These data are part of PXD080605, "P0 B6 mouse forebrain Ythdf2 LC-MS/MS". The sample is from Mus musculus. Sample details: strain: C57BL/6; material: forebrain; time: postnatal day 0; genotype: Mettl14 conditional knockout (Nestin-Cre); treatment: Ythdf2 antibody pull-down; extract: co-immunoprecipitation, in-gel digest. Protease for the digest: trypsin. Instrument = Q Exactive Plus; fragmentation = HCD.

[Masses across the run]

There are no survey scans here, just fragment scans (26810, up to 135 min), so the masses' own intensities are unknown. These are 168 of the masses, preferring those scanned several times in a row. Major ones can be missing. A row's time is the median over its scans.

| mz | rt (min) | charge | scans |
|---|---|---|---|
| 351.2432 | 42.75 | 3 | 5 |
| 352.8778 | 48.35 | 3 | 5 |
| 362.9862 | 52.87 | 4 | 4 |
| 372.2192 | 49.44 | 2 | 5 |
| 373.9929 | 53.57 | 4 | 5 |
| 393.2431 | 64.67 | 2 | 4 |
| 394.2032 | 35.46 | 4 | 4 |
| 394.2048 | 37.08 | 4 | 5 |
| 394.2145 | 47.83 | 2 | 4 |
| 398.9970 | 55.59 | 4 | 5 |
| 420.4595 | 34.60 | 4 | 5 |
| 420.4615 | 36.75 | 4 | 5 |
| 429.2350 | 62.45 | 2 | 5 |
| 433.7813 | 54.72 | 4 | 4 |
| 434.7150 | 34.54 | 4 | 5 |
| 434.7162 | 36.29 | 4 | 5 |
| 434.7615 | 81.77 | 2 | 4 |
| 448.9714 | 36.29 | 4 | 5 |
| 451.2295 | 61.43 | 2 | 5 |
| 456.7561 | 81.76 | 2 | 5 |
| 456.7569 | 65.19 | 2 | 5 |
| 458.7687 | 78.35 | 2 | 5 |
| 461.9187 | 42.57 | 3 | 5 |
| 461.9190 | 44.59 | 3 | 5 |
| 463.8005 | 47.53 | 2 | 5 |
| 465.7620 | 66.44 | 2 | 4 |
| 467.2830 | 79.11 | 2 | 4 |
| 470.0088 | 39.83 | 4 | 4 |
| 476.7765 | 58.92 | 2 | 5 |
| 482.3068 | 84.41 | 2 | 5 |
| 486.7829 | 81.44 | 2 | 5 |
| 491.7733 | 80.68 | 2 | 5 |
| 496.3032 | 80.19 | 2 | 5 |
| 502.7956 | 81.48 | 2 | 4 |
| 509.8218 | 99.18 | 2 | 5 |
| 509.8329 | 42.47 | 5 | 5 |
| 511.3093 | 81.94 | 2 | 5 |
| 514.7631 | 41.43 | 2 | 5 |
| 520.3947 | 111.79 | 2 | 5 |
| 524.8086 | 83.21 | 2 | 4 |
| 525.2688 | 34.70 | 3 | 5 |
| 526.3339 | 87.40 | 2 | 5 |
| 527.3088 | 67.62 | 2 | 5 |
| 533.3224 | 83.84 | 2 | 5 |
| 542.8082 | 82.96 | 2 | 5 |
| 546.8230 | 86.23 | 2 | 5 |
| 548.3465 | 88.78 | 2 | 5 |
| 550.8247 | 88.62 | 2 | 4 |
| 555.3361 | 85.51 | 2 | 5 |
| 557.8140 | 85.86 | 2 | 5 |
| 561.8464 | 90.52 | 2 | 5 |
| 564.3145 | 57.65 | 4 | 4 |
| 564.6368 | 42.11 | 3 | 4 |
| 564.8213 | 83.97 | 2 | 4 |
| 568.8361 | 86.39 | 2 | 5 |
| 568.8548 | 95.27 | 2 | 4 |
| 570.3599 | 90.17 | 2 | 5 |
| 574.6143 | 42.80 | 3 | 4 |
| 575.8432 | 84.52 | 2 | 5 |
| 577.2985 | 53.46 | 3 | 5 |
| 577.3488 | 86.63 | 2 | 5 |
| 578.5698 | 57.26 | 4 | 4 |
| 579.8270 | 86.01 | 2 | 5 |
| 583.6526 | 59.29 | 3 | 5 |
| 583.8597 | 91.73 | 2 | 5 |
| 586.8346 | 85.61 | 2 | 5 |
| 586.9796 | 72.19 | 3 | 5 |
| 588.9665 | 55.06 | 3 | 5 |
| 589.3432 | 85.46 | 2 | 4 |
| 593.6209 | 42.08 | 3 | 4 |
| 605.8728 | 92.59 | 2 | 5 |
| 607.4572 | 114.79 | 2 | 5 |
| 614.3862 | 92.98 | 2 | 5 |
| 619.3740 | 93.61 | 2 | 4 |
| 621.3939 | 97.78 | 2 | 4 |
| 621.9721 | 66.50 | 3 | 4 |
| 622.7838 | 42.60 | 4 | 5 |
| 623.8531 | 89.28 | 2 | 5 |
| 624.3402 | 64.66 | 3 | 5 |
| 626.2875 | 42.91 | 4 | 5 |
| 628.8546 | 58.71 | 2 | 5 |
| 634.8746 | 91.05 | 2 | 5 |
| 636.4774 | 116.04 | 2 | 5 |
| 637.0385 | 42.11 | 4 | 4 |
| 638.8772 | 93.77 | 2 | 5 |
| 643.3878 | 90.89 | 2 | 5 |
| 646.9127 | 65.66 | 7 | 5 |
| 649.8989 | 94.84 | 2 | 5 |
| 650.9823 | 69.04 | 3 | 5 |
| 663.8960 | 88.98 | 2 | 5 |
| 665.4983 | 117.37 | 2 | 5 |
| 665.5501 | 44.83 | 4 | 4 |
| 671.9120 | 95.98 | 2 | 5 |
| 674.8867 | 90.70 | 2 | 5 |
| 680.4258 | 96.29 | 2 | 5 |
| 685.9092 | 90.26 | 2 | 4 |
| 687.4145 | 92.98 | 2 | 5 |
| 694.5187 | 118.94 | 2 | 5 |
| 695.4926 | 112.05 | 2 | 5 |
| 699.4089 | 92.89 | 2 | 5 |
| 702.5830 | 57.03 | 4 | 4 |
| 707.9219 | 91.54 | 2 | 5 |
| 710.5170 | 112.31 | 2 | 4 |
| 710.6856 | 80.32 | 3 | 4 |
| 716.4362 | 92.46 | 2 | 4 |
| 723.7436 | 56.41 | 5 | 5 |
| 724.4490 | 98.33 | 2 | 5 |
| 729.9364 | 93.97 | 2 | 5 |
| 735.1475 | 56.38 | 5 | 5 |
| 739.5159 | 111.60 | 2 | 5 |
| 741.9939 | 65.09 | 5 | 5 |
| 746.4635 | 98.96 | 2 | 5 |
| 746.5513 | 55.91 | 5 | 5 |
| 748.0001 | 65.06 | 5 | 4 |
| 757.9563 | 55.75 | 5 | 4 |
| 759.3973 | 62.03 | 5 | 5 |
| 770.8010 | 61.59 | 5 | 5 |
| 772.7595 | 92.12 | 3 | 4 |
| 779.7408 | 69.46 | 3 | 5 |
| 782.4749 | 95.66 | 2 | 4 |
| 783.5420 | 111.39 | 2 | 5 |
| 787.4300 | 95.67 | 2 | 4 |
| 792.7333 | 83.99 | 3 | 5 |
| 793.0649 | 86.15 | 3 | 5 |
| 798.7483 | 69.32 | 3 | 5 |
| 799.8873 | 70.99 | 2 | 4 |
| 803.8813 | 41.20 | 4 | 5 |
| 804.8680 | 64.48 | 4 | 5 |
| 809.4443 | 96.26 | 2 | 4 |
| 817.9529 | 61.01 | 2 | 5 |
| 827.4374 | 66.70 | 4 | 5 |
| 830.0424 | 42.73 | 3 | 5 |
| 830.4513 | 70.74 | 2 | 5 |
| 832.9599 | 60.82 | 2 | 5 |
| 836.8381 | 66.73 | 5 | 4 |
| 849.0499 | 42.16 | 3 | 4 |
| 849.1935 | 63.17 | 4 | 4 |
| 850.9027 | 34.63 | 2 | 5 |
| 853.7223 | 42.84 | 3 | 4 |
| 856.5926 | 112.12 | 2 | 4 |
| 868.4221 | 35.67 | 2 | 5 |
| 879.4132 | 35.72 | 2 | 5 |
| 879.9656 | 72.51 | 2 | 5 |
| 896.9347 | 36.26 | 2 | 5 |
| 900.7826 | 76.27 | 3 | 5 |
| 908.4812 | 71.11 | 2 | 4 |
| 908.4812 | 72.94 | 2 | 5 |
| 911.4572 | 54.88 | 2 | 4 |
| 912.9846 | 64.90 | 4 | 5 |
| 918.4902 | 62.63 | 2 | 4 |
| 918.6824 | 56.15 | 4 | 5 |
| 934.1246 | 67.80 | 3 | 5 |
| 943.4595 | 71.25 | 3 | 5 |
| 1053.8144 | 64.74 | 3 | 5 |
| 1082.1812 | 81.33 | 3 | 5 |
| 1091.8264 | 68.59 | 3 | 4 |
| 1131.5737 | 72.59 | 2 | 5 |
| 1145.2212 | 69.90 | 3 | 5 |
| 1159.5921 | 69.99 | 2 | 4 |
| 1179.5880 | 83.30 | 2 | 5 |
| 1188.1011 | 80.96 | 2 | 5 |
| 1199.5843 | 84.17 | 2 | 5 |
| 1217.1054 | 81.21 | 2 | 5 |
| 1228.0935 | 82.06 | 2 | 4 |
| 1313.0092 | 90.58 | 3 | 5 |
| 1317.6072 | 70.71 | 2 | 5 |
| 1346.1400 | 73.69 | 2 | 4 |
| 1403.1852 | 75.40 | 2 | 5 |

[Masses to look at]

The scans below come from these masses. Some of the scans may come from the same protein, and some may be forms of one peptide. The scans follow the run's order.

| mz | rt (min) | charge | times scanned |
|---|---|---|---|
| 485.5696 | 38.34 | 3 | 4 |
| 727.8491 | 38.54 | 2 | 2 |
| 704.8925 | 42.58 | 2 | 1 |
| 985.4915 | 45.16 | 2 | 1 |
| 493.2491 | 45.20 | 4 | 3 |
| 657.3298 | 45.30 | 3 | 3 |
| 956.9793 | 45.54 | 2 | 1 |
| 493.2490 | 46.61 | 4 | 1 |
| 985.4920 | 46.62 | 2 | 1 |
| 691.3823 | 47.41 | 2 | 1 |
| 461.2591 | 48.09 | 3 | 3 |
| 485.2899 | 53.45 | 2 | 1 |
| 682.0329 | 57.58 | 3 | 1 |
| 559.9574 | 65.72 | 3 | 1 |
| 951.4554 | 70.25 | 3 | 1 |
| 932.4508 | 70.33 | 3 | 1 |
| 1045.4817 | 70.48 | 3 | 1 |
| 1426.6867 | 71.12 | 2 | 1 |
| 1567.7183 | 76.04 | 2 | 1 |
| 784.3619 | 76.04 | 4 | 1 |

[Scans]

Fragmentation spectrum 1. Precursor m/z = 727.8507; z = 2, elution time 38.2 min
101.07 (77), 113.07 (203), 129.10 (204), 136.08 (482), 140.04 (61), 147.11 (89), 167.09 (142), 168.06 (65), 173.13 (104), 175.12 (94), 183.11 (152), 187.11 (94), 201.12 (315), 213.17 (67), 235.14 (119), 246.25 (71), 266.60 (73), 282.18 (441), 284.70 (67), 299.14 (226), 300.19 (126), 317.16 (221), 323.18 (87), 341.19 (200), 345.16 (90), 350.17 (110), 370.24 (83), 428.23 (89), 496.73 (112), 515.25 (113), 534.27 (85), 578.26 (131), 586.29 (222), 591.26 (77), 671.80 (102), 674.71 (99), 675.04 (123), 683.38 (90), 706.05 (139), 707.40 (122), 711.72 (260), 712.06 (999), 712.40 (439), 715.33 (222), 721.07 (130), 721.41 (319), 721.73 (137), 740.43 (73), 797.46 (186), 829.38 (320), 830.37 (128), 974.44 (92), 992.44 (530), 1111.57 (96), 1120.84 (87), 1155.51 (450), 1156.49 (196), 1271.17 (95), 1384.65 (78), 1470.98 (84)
Matches:
1. ISVYYNEASSH[Carbamidomethyl]K (90%)
What each peak is: y8 992.44 | imm Y 136.08 | y9 1155.51 | b3-H2O 282.18 | y7 829.38 | b2 201.12 | y6 715.33 | y5 586.29 | y1-H2O 129.10 | y2 341.19 | b2-H2O 183.11 | y9++ 578.26 | b3 300.19 | y4 515.25 | y8++ 496.73 | internal SVY 350.17 | a2 173.13 | y8-H2O 974.44 | y3 428.23 | y1 147.11

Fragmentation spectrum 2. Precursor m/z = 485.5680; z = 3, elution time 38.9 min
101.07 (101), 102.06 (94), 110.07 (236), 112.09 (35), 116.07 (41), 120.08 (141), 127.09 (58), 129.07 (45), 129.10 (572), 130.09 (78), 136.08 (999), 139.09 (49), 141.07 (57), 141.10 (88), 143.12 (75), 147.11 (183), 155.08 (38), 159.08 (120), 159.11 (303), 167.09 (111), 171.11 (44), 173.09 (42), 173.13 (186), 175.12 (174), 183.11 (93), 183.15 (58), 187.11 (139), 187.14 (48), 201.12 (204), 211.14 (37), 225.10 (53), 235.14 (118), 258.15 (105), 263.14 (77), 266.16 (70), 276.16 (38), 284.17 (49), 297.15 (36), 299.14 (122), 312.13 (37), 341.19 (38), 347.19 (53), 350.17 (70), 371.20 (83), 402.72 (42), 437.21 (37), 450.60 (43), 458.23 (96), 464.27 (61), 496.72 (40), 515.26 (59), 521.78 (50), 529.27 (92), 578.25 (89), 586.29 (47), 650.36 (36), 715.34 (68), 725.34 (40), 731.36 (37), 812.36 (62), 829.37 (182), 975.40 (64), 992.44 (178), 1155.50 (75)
Same neutral mass as scan 1, at another charge. A modification may sit on another residue here, which would move the fragments between the two sites. Recurring here: scan 1's b2, y1, y6, y7, y8, y8++, y9 and y9++.
Matches:
1. ISVYYNE[Carbamidomethyl]ASSHK (75%)
2. other (25%)
What each peak is: imm Y 136.08 | y1-H2O 129.10 | internal SV-CO 159.11 | imm H 110.07 | b2 201.12 | a2 173.13 | y1 147.11 | y7 829.37 | y8 992.44 | internal SV 187.11 | internal AS 159.08 | internal VY-CO 235.14 | y4 458.23 | b2-H2O 183.11 | y5 529.27 | y9++ 578.25 | y3 371.20 | y1-NH3 130.09 | internal VY 263.14 | y9 1155.50 | y2-H2O 266.16 | internal SVY 350.17 | y6 715.34 | y8-NH3 975.40 | y7-NH3 812.36 | internal AS-H2O 141.07 | internal SH 225.10 | y2 284.17 | y8++ 496.72 | internal SSH 312.13

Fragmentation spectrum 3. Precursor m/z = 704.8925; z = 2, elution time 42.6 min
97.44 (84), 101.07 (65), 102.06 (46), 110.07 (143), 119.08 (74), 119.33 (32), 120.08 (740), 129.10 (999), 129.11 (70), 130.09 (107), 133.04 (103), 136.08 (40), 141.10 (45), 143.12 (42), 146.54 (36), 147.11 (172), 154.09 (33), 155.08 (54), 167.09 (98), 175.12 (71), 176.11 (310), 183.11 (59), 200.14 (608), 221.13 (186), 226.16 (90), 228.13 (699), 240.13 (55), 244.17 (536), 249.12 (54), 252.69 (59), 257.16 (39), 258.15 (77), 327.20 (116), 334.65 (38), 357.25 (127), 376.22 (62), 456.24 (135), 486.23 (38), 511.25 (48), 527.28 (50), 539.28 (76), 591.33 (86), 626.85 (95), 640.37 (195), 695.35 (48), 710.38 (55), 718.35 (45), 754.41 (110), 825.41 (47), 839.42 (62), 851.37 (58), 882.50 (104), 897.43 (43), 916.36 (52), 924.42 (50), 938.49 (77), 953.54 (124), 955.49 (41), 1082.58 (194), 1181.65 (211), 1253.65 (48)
Matches:
1. [Carbamidomethyl]-VAVEAKNPADLPK (90%)
What each peak is: a1 129.10 | b2 228.13 | a2 200.14 | y2 244.17 | y11 1181.65 | y6 640.37 | y10 1082.58 | y1 147.11 | b4 456.24 | y3 357.25 | y9 953.54 | b3 327.20 | y7 754.41 | y1-NH3 130.09 | y8 882.50 | y12++ 626.85 | y2-H2O 226.16 | y11++ 591.33 | b5 527.28 | imm E 102.06

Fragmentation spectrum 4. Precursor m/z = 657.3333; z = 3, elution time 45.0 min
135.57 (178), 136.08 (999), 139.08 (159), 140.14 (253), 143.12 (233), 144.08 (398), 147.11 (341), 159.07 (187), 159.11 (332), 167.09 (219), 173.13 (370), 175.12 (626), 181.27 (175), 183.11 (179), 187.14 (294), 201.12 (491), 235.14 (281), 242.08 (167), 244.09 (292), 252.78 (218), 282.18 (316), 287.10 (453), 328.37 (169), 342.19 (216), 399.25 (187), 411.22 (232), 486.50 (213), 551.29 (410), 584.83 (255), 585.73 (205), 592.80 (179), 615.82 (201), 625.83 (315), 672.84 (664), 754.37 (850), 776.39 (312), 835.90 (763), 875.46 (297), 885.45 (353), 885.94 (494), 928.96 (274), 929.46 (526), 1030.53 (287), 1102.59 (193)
Compared with scan 1, this peptide measures about 515.29 Da heavier. The peaks in common include scan 1's b2. Moved by the same mass, divided by the ion's charge: scan 1's y4 to 1030.53 (y8 here), y8++ to 754.37 (y12++ here), y9++ to 835.90 (y13++ here).
Matches:
1. ISVYYNEASSH[Carbamidomethyl]KYVPR (55%)
2. ISVYYNEASSHK[Carbamidomethyl]YVPR (15%)
3. other (30%)
Same sequence; the site is what is uncertain.
What each peak is under the best match: imm Y 136.08 | y12++ 754.37 | y13++ 835.90 | y11++ 672.84 | y1 175.12 | y15++ iso1 929.46 | b2 201.12 | y9++ 551.29 | a2 173.13 | b3-H2O 282.18 | y8 1030.53 | y15++ 928.96 | y10++ 615.82 | internal AS 159.07 | b2-H2O 183.11

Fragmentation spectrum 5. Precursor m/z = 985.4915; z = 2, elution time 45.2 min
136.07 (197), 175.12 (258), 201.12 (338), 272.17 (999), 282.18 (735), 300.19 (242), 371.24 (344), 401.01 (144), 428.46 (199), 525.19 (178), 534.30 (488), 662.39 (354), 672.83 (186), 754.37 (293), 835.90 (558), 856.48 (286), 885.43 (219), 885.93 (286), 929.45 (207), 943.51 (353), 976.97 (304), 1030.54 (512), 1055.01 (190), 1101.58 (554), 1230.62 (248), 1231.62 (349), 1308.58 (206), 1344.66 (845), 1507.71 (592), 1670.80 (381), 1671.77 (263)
Against scan 1, the neutral mass is about 515.28 Da heavier. Shared peaks include that scan's b2 and b3. Shifted by that mass: scan 1's y1 to 662.39 (y5 here), y2 to 856.48 (y6 here), y3 to 943.51 (y7 here), y4 to 1030.54 (y8 here), y5 to 1101.58 (y9 here).
Matches:
1. ISVYYNEASSH[Carbamidomethyl]KYVPR (85%)
2. other (15%)
What each peak is: y2 272.17 | y11 1344.66 | b3-H2O 282.18 | y12 1507.71 | y13++ 835.90 | y9 1101.58 | y8 1030.54 | y4 534.30 | y13 1670.80 | y5 662.39 | y7 943.51 | y10 iso1 1231.62 | y3 371.24 | b2 201.12 | precursor-NH3++ 976.97 | y12++ 754.37 | y6 856.48 | y14++ iso1 885.93 | y1 175.12 | y10 1230.62 | b3 300.19 | y14++ 885.43 | b11 1308.58 | imm Y 136.07 | y11++ 672.83

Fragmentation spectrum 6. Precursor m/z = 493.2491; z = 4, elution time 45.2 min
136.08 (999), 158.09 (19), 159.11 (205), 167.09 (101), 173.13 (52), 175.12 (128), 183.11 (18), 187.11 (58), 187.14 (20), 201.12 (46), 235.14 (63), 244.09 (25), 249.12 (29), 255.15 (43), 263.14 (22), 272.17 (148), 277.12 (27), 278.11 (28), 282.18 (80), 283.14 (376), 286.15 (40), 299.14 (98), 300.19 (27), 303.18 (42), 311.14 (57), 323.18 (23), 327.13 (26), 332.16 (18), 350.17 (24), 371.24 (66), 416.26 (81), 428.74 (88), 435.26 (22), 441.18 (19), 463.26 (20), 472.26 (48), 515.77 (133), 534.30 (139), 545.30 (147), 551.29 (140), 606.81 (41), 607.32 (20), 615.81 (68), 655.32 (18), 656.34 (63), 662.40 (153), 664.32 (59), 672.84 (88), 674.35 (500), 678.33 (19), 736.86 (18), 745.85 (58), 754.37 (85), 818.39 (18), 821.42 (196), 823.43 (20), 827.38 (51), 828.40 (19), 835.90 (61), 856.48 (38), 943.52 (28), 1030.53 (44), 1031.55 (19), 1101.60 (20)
The same neutral mass as scan 5, at another charge and at about the same time. The peaks in common include that scan's y4, y5, y6, y7, y8, y11++, y12++ and y13++.
Matches:
1. ISVYYNEASSH[Carbamidomethyl]KYVPR (90%)
What each peak is: imm Y 136.08 | internal SV-CO 159.11 | y5 662.40 | y2 272.17 | y9++ 551.29 | y4 534.30 | y8++ 515.77 | y1 175.12 | internal YY-CO 299.14 | y6++ 428.74 | y11++ 672.84 | y12++ 754.37 | b3-H2O 282.18 | y10++ 615.81 | y3 371.24 | internal VY-CO 235.14 | y13++ 835.90 | y11-NH3++ 664.32 | y12-NH3++ 745.85 | internal SV 187.11 | a2 173.13 | y13-NH3++ 827.38 | y7++ 472.26 | b2 201.12 | y8 1030.53 | y2-NH3 255.15 | y10-H2O++ 606.81 | y6 856.48 | internal YN 278.11 | y7 943.52 | b3 300.19 | internal YY 327.13 | internal NE 244.09 | internal SVY 350.17 | internal H[Carbamidomethyl]K 323.18 | internal VY 263.14 | b4 463.26 | y1-NH3 158.09 | internal SVY-H2O 332.16 | b2-H2O 183.11

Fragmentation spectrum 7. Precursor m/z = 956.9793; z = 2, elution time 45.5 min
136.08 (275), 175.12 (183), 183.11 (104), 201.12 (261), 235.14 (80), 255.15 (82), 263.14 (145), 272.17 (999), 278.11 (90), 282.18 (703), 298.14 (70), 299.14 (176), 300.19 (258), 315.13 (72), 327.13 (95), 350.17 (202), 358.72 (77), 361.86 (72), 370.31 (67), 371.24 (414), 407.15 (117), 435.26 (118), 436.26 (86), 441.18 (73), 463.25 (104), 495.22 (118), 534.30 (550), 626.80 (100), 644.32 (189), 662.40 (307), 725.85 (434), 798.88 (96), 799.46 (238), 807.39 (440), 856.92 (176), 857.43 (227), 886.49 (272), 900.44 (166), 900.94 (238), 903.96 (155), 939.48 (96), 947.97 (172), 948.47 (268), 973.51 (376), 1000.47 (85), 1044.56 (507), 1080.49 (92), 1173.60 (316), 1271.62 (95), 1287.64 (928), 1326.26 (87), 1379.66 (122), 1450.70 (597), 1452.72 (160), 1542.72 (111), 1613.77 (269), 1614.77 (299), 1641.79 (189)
Compared with scan 6, this peptide measures about 57.02 Da lighter. The peaks in common include scan 6's b2, b3, b4, y1, y2, y3, y4 and y5. Moved by the same mass, divided by the ion's charge: that scan's y6 to 799.46, y7 to 886.49, y8 to 973.51, y11++ to 644.32, y12++ to 725.85.
Matches:
1. ISVYYNEASSHKYVPR (99%)
What each peak is: y2 272.17 | y11 1287.64 | b3-H2O 282.18 | y12 1450.70 | y4 534.30 | y9 1044.56 | y13++ 807.39 | y12++ 725.85 | y3 371.24 | y8 973.51 | y10 1173.60 | y5 662.40 | y13 iso1 1614.77 | imm Y 136.08 | y7 886.49 | y13 1613.77 | precursor-NH3++ 948.47 | b2 201.12 | b3 300.19 | y15++ iso1 900.94 | y6 799.46 | internal SVY 350.17 | b14 1641.79 | y11++ 644.32 | y1 175.12 | y14++ 856.92 | internal YY-CO 299.14 | precursor-H2O++ 947.97 | y15++ 900.44 | internal VY 263.14 | b12 1379.66 | a4 435.26 | b13 1542.72 | b4 463.25 | b2-H2O 183.11 | y13-NH3++ 798.88 | internal YY 327.13 | internal YN 278.11 | y2-NH3 255.15 | internal VY-CO 235.14 | internal YYN 441.18 | internal NEA 315.13

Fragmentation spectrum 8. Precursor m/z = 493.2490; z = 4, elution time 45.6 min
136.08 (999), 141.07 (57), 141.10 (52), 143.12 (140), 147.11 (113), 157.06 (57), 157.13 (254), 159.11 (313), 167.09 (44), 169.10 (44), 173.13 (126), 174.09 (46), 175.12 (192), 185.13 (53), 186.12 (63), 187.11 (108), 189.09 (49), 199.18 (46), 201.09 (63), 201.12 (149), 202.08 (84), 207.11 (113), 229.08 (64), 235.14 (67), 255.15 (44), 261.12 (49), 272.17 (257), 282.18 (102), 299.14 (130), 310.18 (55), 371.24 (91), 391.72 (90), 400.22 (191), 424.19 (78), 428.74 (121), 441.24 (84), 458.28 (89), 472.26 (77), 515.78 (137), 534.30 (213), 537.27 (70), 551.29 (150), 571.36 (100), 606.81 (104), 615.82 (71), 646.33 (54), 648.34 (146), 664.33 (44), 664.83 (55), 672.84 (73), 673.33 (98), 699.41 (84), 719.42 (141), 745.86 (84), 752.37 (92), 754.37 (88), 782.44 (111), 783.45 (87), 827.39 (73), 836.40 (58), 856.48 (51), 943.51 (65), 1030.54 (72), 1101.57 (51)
Same precursor as scan 6 and at about the same time. A modification may sit on another residue here, which would move the fragments between the two sites. Recurring here: scan 6's y7, y7++, y8, y8++, y9++, y10++, y11++ and y12++.
Matches:
1. ISVYYNEASSHK[Carbamidomethyl]YVPR (80%)
2. ISVYYNEASSH[Carbamidomethyl]KYVPR (5%)
Same sequence; the site is what is uncertain.
What each peak is under the best match: imm Y 136.08 | internal SV-CO 159.11 | y2 272.17 | y4 534.30 | y1 175.12 | y9++ 551.29 | b2 201.12 | y5 719.42 | y8++ 515.78 | a2 173.13 | y6++ 428.74 | internal SV 187.11 | y10-H2O++ 606.81 | b3-H2O 282.18 | y3 371.24 | y12++ 754.37 | y12-NH3++ 745.86 | y7++ 472.26 | y13-NH3++ 827.39 | y11++ 672.84 | y8 1030.54 | y10++ 615.82 | y7 943.51 | internal EA 201.09 | y3++ 186.12 | y11-NH3++ iso1 664.83 | y6 856.48 | y9 1101.57 | y11-NH3++ 664.33 | internal SV-H2O 169.10 | y2-NH3 255.15

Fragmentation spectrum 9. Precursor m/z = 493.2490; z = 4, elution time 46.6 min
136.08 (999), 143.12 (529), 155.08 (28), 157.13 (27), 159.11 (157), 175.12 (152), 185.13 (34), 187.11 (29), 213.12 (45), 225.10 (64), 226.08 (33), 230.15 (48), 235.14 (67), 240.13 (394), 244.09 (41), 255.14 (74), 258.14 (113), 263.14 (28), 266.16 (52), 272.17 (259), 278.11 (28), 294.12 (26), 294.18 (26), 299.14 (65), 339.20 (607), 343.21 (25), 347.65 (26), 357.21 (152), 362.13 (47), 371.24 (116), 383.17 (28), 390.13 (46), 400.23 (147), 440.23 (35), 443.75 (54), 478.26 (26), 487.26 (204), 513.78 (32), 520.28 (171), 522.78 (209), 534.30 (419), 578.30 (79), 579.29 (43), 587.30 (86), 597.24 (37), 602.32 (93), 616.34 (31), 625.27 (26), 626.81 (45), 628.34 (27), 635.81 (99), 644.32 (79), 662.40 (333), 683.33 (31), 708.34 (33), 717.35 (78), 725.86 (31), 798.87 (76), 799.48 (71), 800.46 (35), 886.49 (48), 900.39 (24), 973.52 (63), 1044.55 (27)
The same precursor as scan 6. A modification may sit on another residue here, which would move the fragments between the two sites. Recurring here: that scan's y1, y2, y3, y4 and y5.
Matches:
1. [Carbamidomethyl]-ISVYYNEASSHKYVPR (75%)
2. other (25%)
What each peak is: imm Y 136.08 | b3-H2O 339.20 | a1 143.12 | y4 534.30 | b2-H2O 240.13 | y5 662.40 | y2 272.17 | y9++ 522.78 | y8++ 487.26 | b4 520.28 | internal SV-CO 159.11 | y1 175.12 | b3 357.21 | y6++ 400.23 | y3 371.24 | b2 258.14 | y11-NH3++ 635.81 | y10++ 587.30 | y11++ 644.32 | y10-H2O++ 578.30 | y12-NH3++ 717.35 | y13-NH3++ 798.87 | y2-NH3 255.14 | internal VY-CO 235.14 | internal SH 225.10 | y8 973.52 | y7++ 443.75 | internal HK 266.16 | y7 886.49 | a2 230.15 | internal NE 244.09 | internal SSHK 440.23 | internal NE-H2O 226.08 | y9-H2O++ 513.78 | b5 683.33 | y12++ 725.86 | internal SV 187.11 | internal ASSH 383.17 | internal VY 263.14 | internal YN 278.11 | y9 1044.55 | y8-H2O++ 478.26

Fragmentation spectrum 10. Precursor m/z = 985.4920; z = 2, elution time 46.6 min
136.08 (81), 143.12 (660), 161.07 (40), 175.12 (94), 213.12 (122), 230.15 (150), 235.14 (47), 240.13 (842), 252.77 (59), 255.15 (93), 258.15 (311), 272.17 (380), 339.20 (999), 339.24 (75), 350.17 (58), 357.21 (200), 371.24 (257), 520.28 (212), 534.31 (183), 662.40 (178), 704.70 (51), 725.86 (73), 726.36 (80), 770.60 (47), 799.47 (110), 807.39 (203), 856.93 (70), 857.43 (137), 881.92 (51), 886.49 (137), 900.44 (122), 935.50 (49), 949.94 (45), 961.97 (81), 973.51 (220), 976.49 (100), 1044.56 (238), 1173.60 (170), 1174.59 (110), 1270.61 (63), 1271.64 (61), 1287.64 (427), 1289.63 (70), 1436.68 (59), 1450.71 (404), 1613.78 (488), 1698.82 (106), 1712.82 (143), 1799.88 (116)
The same precursor as scan 5. A modification may sit on another residue here, which would move the fragments between the two sites. Shared peaks include that scan's y1, y2, y3, y4 and y5.
Matches:
1. [Carbamidomethyl]-ISVYYNEASSHKYVPR (90%)
What each peak is: b3-H2O 339.20 | b2-H2O 240.13 | a1 143.12 | y13 1613.78 | y11 1287.64 | y12 1450.71 | y2 272.17 | b2 258.15 | y3 371.24 | y9 1044.56 | y8 973.51 | b4 520.28 | y13++ 807.39 | b3 357.21 | y4 534.31 | y5 662.40 | y10 1173.60 | a2 230.15 | y14 1712.82 | y14++ iso1 857.43 | y7 886.49 | y15++ 900.44 | y15 1799.88 | y6 799.47 | b14 1698.82 | precursor-H2O++ 976.49 | y1 175.12 | y2-NH3 255.15 | imm Y 136.08 | y12++ iso1 726.36 | y12++ 725.86 | y14++ 856.93 | y11-NH3 1270.61 | b12 1436.68 | internal SVY 350.17

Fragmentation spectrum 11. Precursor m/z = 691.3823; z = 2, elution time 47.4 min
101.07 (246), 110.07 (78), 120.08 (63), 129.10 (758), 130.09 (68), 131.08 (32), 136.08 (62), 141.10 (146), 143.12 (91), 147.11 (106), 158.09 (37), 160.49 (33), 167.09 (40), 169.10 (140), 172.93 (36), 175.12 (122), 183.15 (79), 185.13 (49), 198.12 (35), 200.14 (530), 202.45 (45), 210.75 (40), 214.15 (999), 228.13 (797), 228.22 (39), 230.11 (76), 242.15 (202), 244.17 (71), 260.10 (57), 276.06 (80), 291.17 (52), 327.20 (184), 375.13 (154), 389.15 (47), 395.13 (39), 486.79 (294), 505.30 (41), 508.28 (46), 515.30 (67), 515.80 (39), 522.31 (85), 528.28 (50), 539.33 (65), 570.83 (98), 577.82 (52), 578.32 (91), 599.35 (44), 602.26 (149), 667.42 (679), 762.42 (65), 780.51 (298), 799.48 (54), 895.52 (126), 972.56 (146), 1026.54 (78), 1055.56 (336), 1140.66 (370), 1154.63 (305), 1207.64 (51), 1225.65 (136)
Matches:
1. [Carbamidomethyl]-VAVC[Carbamidomethyl]DIPPRGLK (85%)
2. other (15%)
What each peak is: b2 228.13 | a1 129.10 | y6 667.42 | a2 200.14 | y9 1055.56 | y10 1154.63 | y7 780.51 | b3 327.20 | internal VC[Carbamidomethyl]D 375.13 | b5 602.26 | y11 1225.65 | y8 895.52 | y1 147.11 | internal C[Carbamidomethyl]D 276.06 | y1-NH3 130.09 | internal VC[Carbamidomethyl] 260.10 | y10++ 577.82 | y11-H2O 1207.64 | y9++ 528.28 | internal C[Carbamidomethyl]DI 389.15

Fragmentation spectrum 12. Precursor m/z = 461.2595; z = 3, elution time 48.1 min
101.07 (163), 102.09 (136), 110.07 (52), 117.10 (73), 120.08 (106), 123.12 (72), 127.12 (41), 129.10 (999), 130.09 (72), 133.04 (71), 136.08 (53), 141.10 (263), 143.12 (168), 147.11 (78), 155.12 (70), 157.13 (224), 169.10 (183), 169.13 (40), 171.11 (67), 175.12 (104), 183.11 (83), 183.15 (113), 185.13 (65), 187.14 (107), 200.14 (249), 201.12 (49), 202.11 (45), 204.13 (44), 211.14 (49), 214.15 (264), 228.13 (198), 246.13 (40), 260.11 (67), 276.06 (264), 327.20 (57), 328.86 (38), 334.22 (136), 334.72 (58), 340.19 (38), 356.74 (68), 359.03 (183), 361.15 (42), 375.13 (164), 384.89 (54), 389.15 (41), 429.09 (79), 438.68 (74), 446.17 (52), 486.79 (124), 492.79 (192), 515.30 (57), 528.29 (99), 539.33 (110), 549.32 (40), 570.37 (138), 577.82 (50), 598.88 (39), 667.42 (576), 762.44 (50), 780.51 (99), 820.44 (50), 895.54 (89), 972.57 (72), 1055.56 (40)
Same neutral mass as scan 11, at another charge. The peaks in common include scan 11's b3, y1, y6, y7, y8, y9, y9++ and y10++.
Matches:
1. [Carbamidomethyl]-VAVC[Carbamidomethyl]DIPPRGLK (65%)
2. other (35%)
What each peak is: a1 129.10 | y6 667.42 | a2 200.14 | b2 228.13 | internal VC[Carbamidomethyl]D 375.13 | y5 570.37 | y6++ 334.22 | y9++ 528.29 | y7 780.51 | y8 895.54 | y1 147.11 | y1-NH3 130.09 | imm C(cam) 133.04 | b3 327.20 | internal AVC[Carbamidomethyl]D 446.17 | y10++ 577.82 | internal C[Carbamidomethyl]DI 389.15 | y9 1055.56

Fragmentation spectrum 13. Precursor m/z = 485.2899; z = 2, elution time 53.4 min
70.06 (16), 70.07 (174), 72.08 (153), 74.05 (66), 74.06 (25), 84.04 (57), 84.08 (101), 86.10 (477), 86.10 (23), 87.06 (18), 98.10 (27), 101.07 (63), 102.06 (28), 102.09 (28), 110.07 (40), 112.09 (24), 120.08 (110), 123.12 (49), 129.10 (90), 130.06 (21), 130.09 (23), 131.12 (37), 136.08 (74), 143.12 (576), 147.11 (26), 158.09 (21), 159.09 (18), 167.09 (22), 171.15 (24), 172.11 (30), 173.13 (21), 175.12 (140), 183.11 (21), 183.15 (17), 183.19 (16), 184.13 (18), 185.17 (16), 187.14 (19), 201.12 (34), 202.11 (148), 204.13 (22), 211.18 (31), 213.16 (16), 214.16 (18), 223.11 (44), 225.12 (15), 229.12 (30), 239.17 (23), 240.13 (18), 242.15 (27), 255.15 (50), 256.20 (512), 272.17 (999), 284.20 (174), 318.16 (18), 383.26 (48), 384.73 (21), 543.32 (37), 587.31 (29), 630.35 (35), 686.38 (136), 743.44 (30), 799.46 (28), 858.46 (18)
Matches:
1. [Carbamidomethyl]-LLVVTDPR (90%)
What each peak is: y2 272.17 | a1 143.12 | a2 256.20 | imm L/I 86.10 | b2 284.20 | imm P 70.07 | imm V 72.08 | y1 175.12 | y6 686.38 | y2-NH3 255.15 | b3 383.26 | internal VT 201.12 | y5 587.31 | y7 799.46 | imm T 74.06 | imm R-NH3 112.09 | internal VT-H2O 183.11 | internal VT-CO 173.13 | y1-NH3 158.09 | internal LV-CO 185.17 | internal LV 213.16

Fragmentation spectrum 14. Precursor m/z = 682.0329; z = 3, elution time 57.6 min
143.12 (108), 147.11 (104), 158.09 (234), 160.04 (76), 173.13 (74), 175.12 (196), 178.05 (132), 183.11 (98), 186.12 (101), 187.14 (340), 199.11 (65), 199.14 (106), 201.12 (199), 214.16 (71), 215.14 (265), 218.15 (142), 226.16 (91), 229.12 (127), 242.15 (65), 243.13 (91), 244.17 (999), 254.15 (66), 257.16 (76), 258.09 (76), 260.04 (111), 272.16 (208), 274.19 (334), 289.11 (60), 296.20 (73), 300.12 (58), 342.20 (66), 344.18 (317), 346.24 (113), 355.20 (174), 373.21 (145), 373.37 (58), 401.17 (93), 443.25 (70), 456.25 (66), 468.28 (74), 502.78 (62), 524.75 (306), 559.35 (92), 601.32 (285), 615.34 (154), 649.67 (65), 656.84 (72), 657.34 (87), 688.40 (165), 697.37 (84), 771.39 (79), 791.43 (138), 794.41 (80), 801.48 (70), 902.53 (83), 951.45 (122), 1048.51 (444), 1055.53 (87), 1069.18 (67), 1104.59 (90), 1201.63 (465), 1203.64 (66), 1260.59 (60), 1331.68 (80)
Matches:
1. [Carbamidomethyl]-TITLEVEPSDTIENVKAK (75%)
2. other (25%)
What each peak is: a2 244.17 | y11 1201.63 | internal IT-CO 187.14 | internal TLE 344.18 | y11++ 601.32 | internal IT 215.14 | b2 272.16 | y2-NH3 201.12 | b3-H2O 355.20 | y6 688.40 | b5 615.34 | b3 373.21 | y2 218.15 | internal EV 229.12 | y3 346.24 | y1 147.11 | internal PSDT 401.17 | y5 559.35 | internal LE 243.13 | y10 1104.59 | y12-NH3++ 657.34 | y8 902.53 | y14-NH3++ 771.39 | b4-H2O 468.28 | y12-H2O++ 656.84 | y8-NH3++ 443.25 | y7 801.48 | b2-H2O 254.15 | internal LEV 342.20 | internal PSD 300.12

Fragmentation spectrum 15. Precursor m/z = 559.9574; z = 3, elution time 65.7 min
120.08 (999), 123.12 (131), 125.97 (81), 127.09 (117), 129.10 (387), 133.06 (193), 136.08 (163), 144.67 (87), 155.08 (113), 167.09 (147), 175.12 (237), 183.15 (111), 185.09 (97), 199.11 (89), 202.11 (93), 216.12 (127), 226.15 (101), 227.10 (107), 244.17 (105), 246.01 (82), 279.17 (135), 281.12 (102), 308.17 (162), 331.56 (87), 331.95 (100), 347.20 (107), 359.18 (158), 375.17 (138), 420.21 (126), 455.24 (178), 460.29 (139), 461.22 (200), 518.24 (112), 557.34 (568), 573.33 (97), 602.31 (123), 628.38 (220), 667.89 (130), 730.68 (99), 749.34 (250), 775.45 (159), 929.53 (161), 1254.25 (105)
Matches:
1. [Carbamidomethyl]-LHFFM[Oxidation]PGFAPLTAR (55%)
2. LH[Carbamidomethyl]FFM[Oxidation]PGFAPLTAR (20%)
3. other (25%)
Same sequence; the site is what is uncertain.
What each peak is under the best match: imm F 120.08 | y5 557.34 | b5 749.34 | y1 175.12 | y6 628.38 | b3 455.24 | b2 308.17 | y9 929.53 | y7 775.45 | y4 460.29 | b5++ 375.17 | y5++ 279.17 | b4 602.31 | internal PG-CO 127.09 | internal PG 155.08 | y3 347.20

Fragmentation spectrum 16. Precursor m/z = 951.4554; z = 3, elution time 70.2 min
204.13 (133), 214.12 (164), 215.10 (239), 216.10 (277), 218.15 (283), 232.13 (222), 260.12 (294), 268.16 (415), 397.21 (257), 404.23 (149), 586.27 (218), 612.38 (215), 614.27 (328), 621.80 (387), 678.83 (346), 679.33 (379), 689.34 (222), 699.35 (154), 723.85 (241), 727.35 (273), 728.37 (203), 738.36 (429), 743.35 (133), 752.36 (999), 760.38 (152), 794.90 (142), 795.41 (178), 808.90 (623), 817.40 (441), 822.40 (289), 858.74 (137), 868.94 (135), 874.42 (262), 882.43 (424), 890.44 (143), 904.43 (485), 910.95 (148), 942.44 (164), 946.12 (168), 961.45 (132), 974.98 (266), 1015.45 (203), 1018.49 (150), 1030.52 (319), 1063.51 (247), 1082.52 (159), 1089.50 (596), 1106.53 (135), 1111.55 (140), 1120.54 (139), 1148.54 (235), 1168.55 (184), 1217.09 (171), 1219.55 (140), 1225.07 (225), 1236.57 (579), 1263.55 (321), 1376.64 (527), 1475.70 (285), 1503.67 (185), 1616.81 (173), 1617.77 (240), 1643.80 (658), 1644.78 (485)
Matches:
1. SGAFGH[Carbamidomethyl]LFRPDNFIFGQSGAGNNWAK (70%)
2. other (30%)
What each peak is: b13++ 752.36 | b14++ 808.90 | y11 1089.50 | y12 1236.57 | y9 904.43 | y8 817.40 | b15++ 882.43 | b11++ 621.80 | b12++ iso1 679.33 | b12++ 678.83 | b6 614.27 | b9 1030.52 | y2 218.15 | b3 216.10 | b7 727.35 | b17++ 974.98 | b8 874.42 | y19++ 1063.51 | b23++ 1225.07 | y6 689.34 | a6 586.27 | y10-NH3 1015.45 | b14 1616.81 | y21++ 1217.09 | b20++ 1082.52 | a7 699.35 | y7 760.38 | b18++ 1018.49 | b16++ 910.95 | y12-NH3 1219.55 | y7-NH3 743.35

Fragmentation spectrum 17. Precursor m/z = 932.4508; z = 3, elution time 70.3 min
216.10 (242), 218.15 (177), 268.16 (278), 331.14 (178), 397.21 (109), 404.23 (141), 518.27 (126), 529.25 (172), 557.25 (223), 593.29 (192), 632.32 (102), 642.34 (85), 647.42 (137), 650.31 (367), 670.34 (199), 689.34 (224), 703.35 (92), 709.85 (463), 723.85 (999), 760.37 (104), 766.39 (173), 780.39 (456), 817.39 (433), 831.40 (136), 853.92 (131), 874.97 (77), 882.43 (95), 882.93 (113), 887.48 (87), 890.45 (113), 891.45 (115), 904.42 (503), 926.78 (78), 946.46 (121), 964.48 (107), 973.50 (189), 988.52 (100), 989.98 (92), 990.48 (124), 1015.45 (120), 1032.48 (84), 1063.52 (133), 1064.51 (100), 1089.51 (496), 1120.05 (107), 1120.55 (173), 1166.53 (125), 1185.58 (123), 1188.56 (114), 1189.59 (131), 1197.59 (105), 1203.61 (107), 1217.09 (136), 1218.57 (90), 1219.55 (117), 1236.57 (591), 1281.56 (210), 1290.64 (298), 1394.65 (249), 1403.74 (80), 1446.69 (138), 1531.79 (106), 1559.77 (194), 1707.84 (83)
Matches:
1. SGAFGHLFRPDNFIFGQSGAGNNWAK (99%)
What each peak is: b13++ 723.85 | y12 1236.57 | y9 904.42 | y11 1089.51 | b14++ 780.39 | b8 817.39 | b12++ 650.31 | y23++ 1290.64 | b3 216.10 | y6 689.34 | b6 557.25 | b7 670.34 | b14 1559.77 | b11++ 593.29 | b9 973.50 | y2 218.15 | y20++ iso1 1120.55 | a6 529.25 | y3 404.23 | b13 1446.69 | y22++ 1217.09 | y19++ 1063.52 | b15++ 853.92 | y4 518.27 | b18++ iso1 990.48 | b11 1185.58 | b17++ 946.46 | y10-NH3 1015.45 | y12-NH3 1219.55 | b16++ iso1 882.93 | y20++ 1120.05 | y7 760.37 | y5 632.32 | b16++ 882.43 | b18++ 989.98 | y12-H2O 1218.57 | a7 642.34 | y10 1032.48 | precursor-NH3+++ 926.78

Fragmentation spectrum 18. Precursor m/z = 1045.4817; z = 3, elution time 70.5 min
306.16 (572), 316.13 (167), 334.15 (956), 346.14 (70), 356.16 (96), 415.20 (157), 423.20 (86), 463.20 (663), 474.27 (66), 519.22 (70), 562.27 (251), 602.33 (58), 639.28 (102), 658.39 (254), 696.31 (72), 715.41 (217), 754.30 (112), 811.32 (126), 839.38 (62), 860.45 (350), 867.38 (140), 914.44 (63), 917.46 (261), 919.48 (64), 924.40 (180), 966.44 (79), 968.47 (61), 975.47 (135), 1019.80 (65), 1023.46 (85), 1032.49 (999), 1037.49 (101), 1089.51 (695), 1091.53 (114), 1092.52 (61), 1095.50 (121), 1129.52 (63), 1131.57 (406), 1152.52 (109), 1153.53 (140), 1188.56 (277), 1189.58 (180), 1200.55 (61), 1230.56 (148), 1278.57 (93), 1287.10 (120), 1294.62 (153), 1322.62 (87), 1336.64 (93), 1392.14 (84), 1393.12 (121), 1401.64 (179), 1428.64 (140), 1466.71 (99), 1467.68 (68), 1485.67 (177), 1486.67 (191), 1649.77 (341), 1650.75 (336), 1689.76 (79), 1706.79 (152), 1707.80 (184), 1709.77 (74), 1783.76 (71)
Matches:
1. FWEVISDEH[Carbamidomethyl]GIDPSGNYVGDSDLQLER (30%)
2. FWEVISDE[Carbamidomethyl]HGIDPSGNYVGDSDLQLER (20%)
3. FWEVISDEHGID[Carbamidomethyl]PSGNYVGDSDLQLER (15%)
4. other (35%)
Same sequence; the site is what is uncertain.
What each peak is under the best match: y9 1032.49 | b2 334.15 | b3 463.20 | a2 306.16 | y10 1131.57 | y7 860.45 | y15 1649.77 | y5 658.39 | b4 562.27 | b12 iso1 1486.67 | b12 1485.67 | internal WE 316.13 | internal WEV 415.20 | y11 1294.62 | y22++ 1230.56 | y8 975.47 | y23++ 1287.10 | internal PSGN 356.16 | y24++ 1336.64 | y23-NH3++ 1278.57 | y25-H2O++ 1392.14 | internal PSGNY 519.22 | b12-H2O 1467.68 | y20++ 1129.52 | b9 1200.55

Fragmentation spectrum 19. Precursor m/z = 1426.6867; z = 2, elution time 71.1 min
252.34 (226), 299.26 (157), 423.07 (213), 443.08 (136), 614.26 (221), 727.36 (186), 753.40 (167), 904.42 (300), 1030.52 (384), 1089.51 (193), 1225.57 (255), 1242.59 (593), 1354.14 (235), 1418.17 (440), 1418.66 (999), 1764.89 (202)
Matches:
1. [Carbamidomethyl]-SGAFGHLFRPDNFIFGQSGAGNNWAK (35%)
2. other (65%)
What each peak is: precursor-NH3++ iso1 1418.66 | b11 1242.59 | precursor-NH3++ 1418.17 | b9 1030.52 | y9 904.42 | b11-NH3 1225.57 | b6 614.26 | y11 1089.51 | b7 727.36

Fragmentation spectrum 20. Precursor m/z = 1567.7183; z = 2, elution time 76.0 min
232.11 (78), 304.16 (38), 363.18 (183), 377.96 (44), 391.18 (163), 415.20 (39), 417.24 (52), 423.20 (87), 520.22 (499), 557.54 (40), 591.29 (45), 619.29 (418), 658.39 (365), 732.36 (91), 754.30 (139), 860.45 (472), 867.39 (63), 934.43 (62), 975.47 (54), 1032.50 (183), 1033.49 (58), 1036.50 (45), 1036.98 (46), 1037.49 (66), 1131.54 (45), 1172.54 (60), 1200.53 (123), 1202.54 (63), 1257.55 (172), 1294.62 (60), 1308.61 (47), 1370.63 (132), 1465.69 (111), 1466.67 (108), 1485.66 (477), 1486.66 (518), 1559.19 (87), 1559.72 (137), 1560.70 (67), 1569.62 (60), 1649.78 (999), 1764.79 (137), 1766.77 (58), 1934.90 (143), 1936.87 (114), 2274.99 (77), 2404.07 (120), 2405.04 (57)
Matches:
1. [Carbamidomethyl]-FWEVISDEHGIDPSGNYVGDSDLQLER (70%)
2. other (30%)
What each peak is: y15 1649.78 | b12 iso1 1486.66 | b3 520.22 | b12 1485.66 | y7 860.45 | b4 619.29 | y5 658.39 | a2 363.18 | y9 1032.50 | b10 1257.55 | b2 391.18 | y18 1934.90 | y16 1764.79 | b11 1370.63 | b9 1200.53 | y13 1465.69 | b5 732.36 | internal HGID 423.20 | b20 2274.99 | b7 934.43 | y11 1294.62 | a9 1172.54 | y8 975.47 | y3 417.24 | a4 591.29 | y19++ 1036.50 | internal WEV 415.20 | y2 304.16

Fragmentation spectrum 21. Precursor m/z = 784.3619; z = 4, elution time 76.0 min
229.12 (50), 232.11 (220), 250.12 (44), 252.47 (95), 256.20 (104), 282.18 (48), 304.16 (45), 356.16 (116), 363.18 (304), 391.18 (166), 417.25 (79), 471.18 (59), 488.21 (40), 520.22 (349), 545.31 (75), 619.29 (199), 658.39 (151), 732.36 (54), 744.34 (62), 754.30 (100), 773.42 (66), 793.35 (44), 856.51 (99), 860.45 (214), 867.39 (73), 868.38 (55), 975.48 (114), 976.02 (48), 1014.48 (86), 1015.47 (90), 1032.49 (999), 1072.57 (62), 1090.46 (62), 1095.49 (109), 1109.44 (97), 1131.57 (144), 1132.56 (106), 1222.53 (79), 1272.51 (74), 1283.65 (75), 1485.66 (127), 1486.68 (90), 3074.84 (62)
Matches:
1. [Carbamidomethyl]-FWEVISDEHGIDPSGNYVGDSDLQLER (70%)
2. other (30%)
What each peak is: y9 1032.49 | b3 520.22 | a2 363.18 | y7 860.45 | b4 619.29 | b2 391.18 | y5 658.39 | y10 1131.57 | b12 1485.66 | internal PSGN 356.16 | y8 975.48 | y9-NH3 1015.47 | y9-H2O 1014.48 | y3 417.25 | y4 545.31 | y6 773.42 | b5 732.36 | internal EV 229.12 | y2 304.16

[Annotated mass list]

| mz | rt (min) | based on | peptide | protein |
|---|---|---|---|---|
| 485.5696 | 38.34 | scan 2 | ISVYYNE[Carbamidomethyl]ASSHK (uncertain) | Tubb3, if the peptide is right |
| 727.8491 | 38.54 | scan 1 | ISVYYNEASSH[Carbamidomethyl]K | Tubb3 |
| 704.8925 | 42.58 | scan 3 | [Carbamidomethyl]-VAVEAKNPADLPK | Eef2 |
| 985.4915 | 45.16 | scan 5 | ISVYYNEASSH[Carbamidomethyl]KYVPR | Tubb3 |
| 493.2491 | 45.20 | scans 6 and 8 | ISVYYNEASSH[Carbamidomethyl]KYVPR | Tubb3 |
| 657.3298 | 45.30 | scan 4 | ISVYYNEASSH[Carbamidomethyl]KYVPR (uncertain) | Tubb3, if the peptide is right |
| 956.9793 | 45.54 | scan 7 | ISVYYNEASSHKYVPR | Tubb3 |
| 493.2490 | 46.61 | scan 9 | [Carbamidomethyl]-ISVYYNEASSHKYVPR (uncertain) | Tubb3, if the peptide is right |
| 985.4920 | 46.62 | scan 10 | [Carbamidomethyl]-ISVYYNEASSHKYVPR | Tubb3 |
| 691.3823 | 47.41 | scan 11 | [Carbamidomethyl]-VAVC[Carbamidomethyl]DIPPRGLK | Tubb3 (or a close relative) |
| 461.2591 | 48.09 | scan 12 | [Carbamidomethyl]-VAVC[Carbamidomethyl]DIPPRGLK (uncertain) | Tubb3 (or a close relative), if the peptide is right |
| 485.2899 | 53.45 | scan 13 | [Carbamidomethyl]-LLVVTDPR | Rpsa |
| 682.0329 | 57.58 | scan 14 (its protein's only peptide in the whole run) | [Carbamidomethyl]-TITLEVEPSDTIENVKAK (uncertain) | Rps27a (or a close relative), if the peptide is right (rests on one peptide) |
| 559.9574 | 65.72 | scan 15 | [Carbamidomethyl]-LHFFM[Oxidation]PGFAPLTAR (uncertain) | Tubb3 (or a close relative), if the peptide is right |
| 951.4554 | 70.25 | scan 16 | SGAFGH[Carbamidomethyl]LFRPDNFIFGQSGAGNNWAK (uncertain) | Tubb3, if the peptide is right |
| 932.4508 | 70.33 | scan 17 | SGAFGHLFRPDNFIFGQSGAGNNWAK | Tubb3 |
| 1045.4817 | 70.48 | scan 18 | FWEVISDEH[Carbamidomethyl]GIDPSGNYVGDSDLQLER (only a guess) | Tubb3, if the peptide is right |
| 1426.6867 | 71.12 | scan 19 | [Carbamidomethyl]-SGAFGHLFRPDNFIFGQSGAGNNWAK (only a guess) | Tubb3, if the peptide is right |
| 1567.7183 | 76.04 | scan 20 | [Carbamidomethyl]-FWEVISDEHGIDPSGNYVGDSDLQLER (uncertain) | Tubb3, if the peptide is right |
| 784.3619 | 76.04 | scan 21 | [Carbamidomethyl]-FWEVISDEHGIDPSGNYVGDSDLQLER (uncertain) | Tubb3, if the peptide is right |

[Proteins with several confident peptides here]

- Scans 1, 5, 6, 7, 8, 10, 11 and 17: 4 peptides of Tubulin beta-3 chain (Tubb3, Q9ERD7). These scans cover residues 47-62, 78-103 and 351-362 of its 450 residues. 1 of the peptides could also come from a close relative. Scans 2, 4, 9, 12, 15, 16, 18, 19, 20 and 21 may belong here too.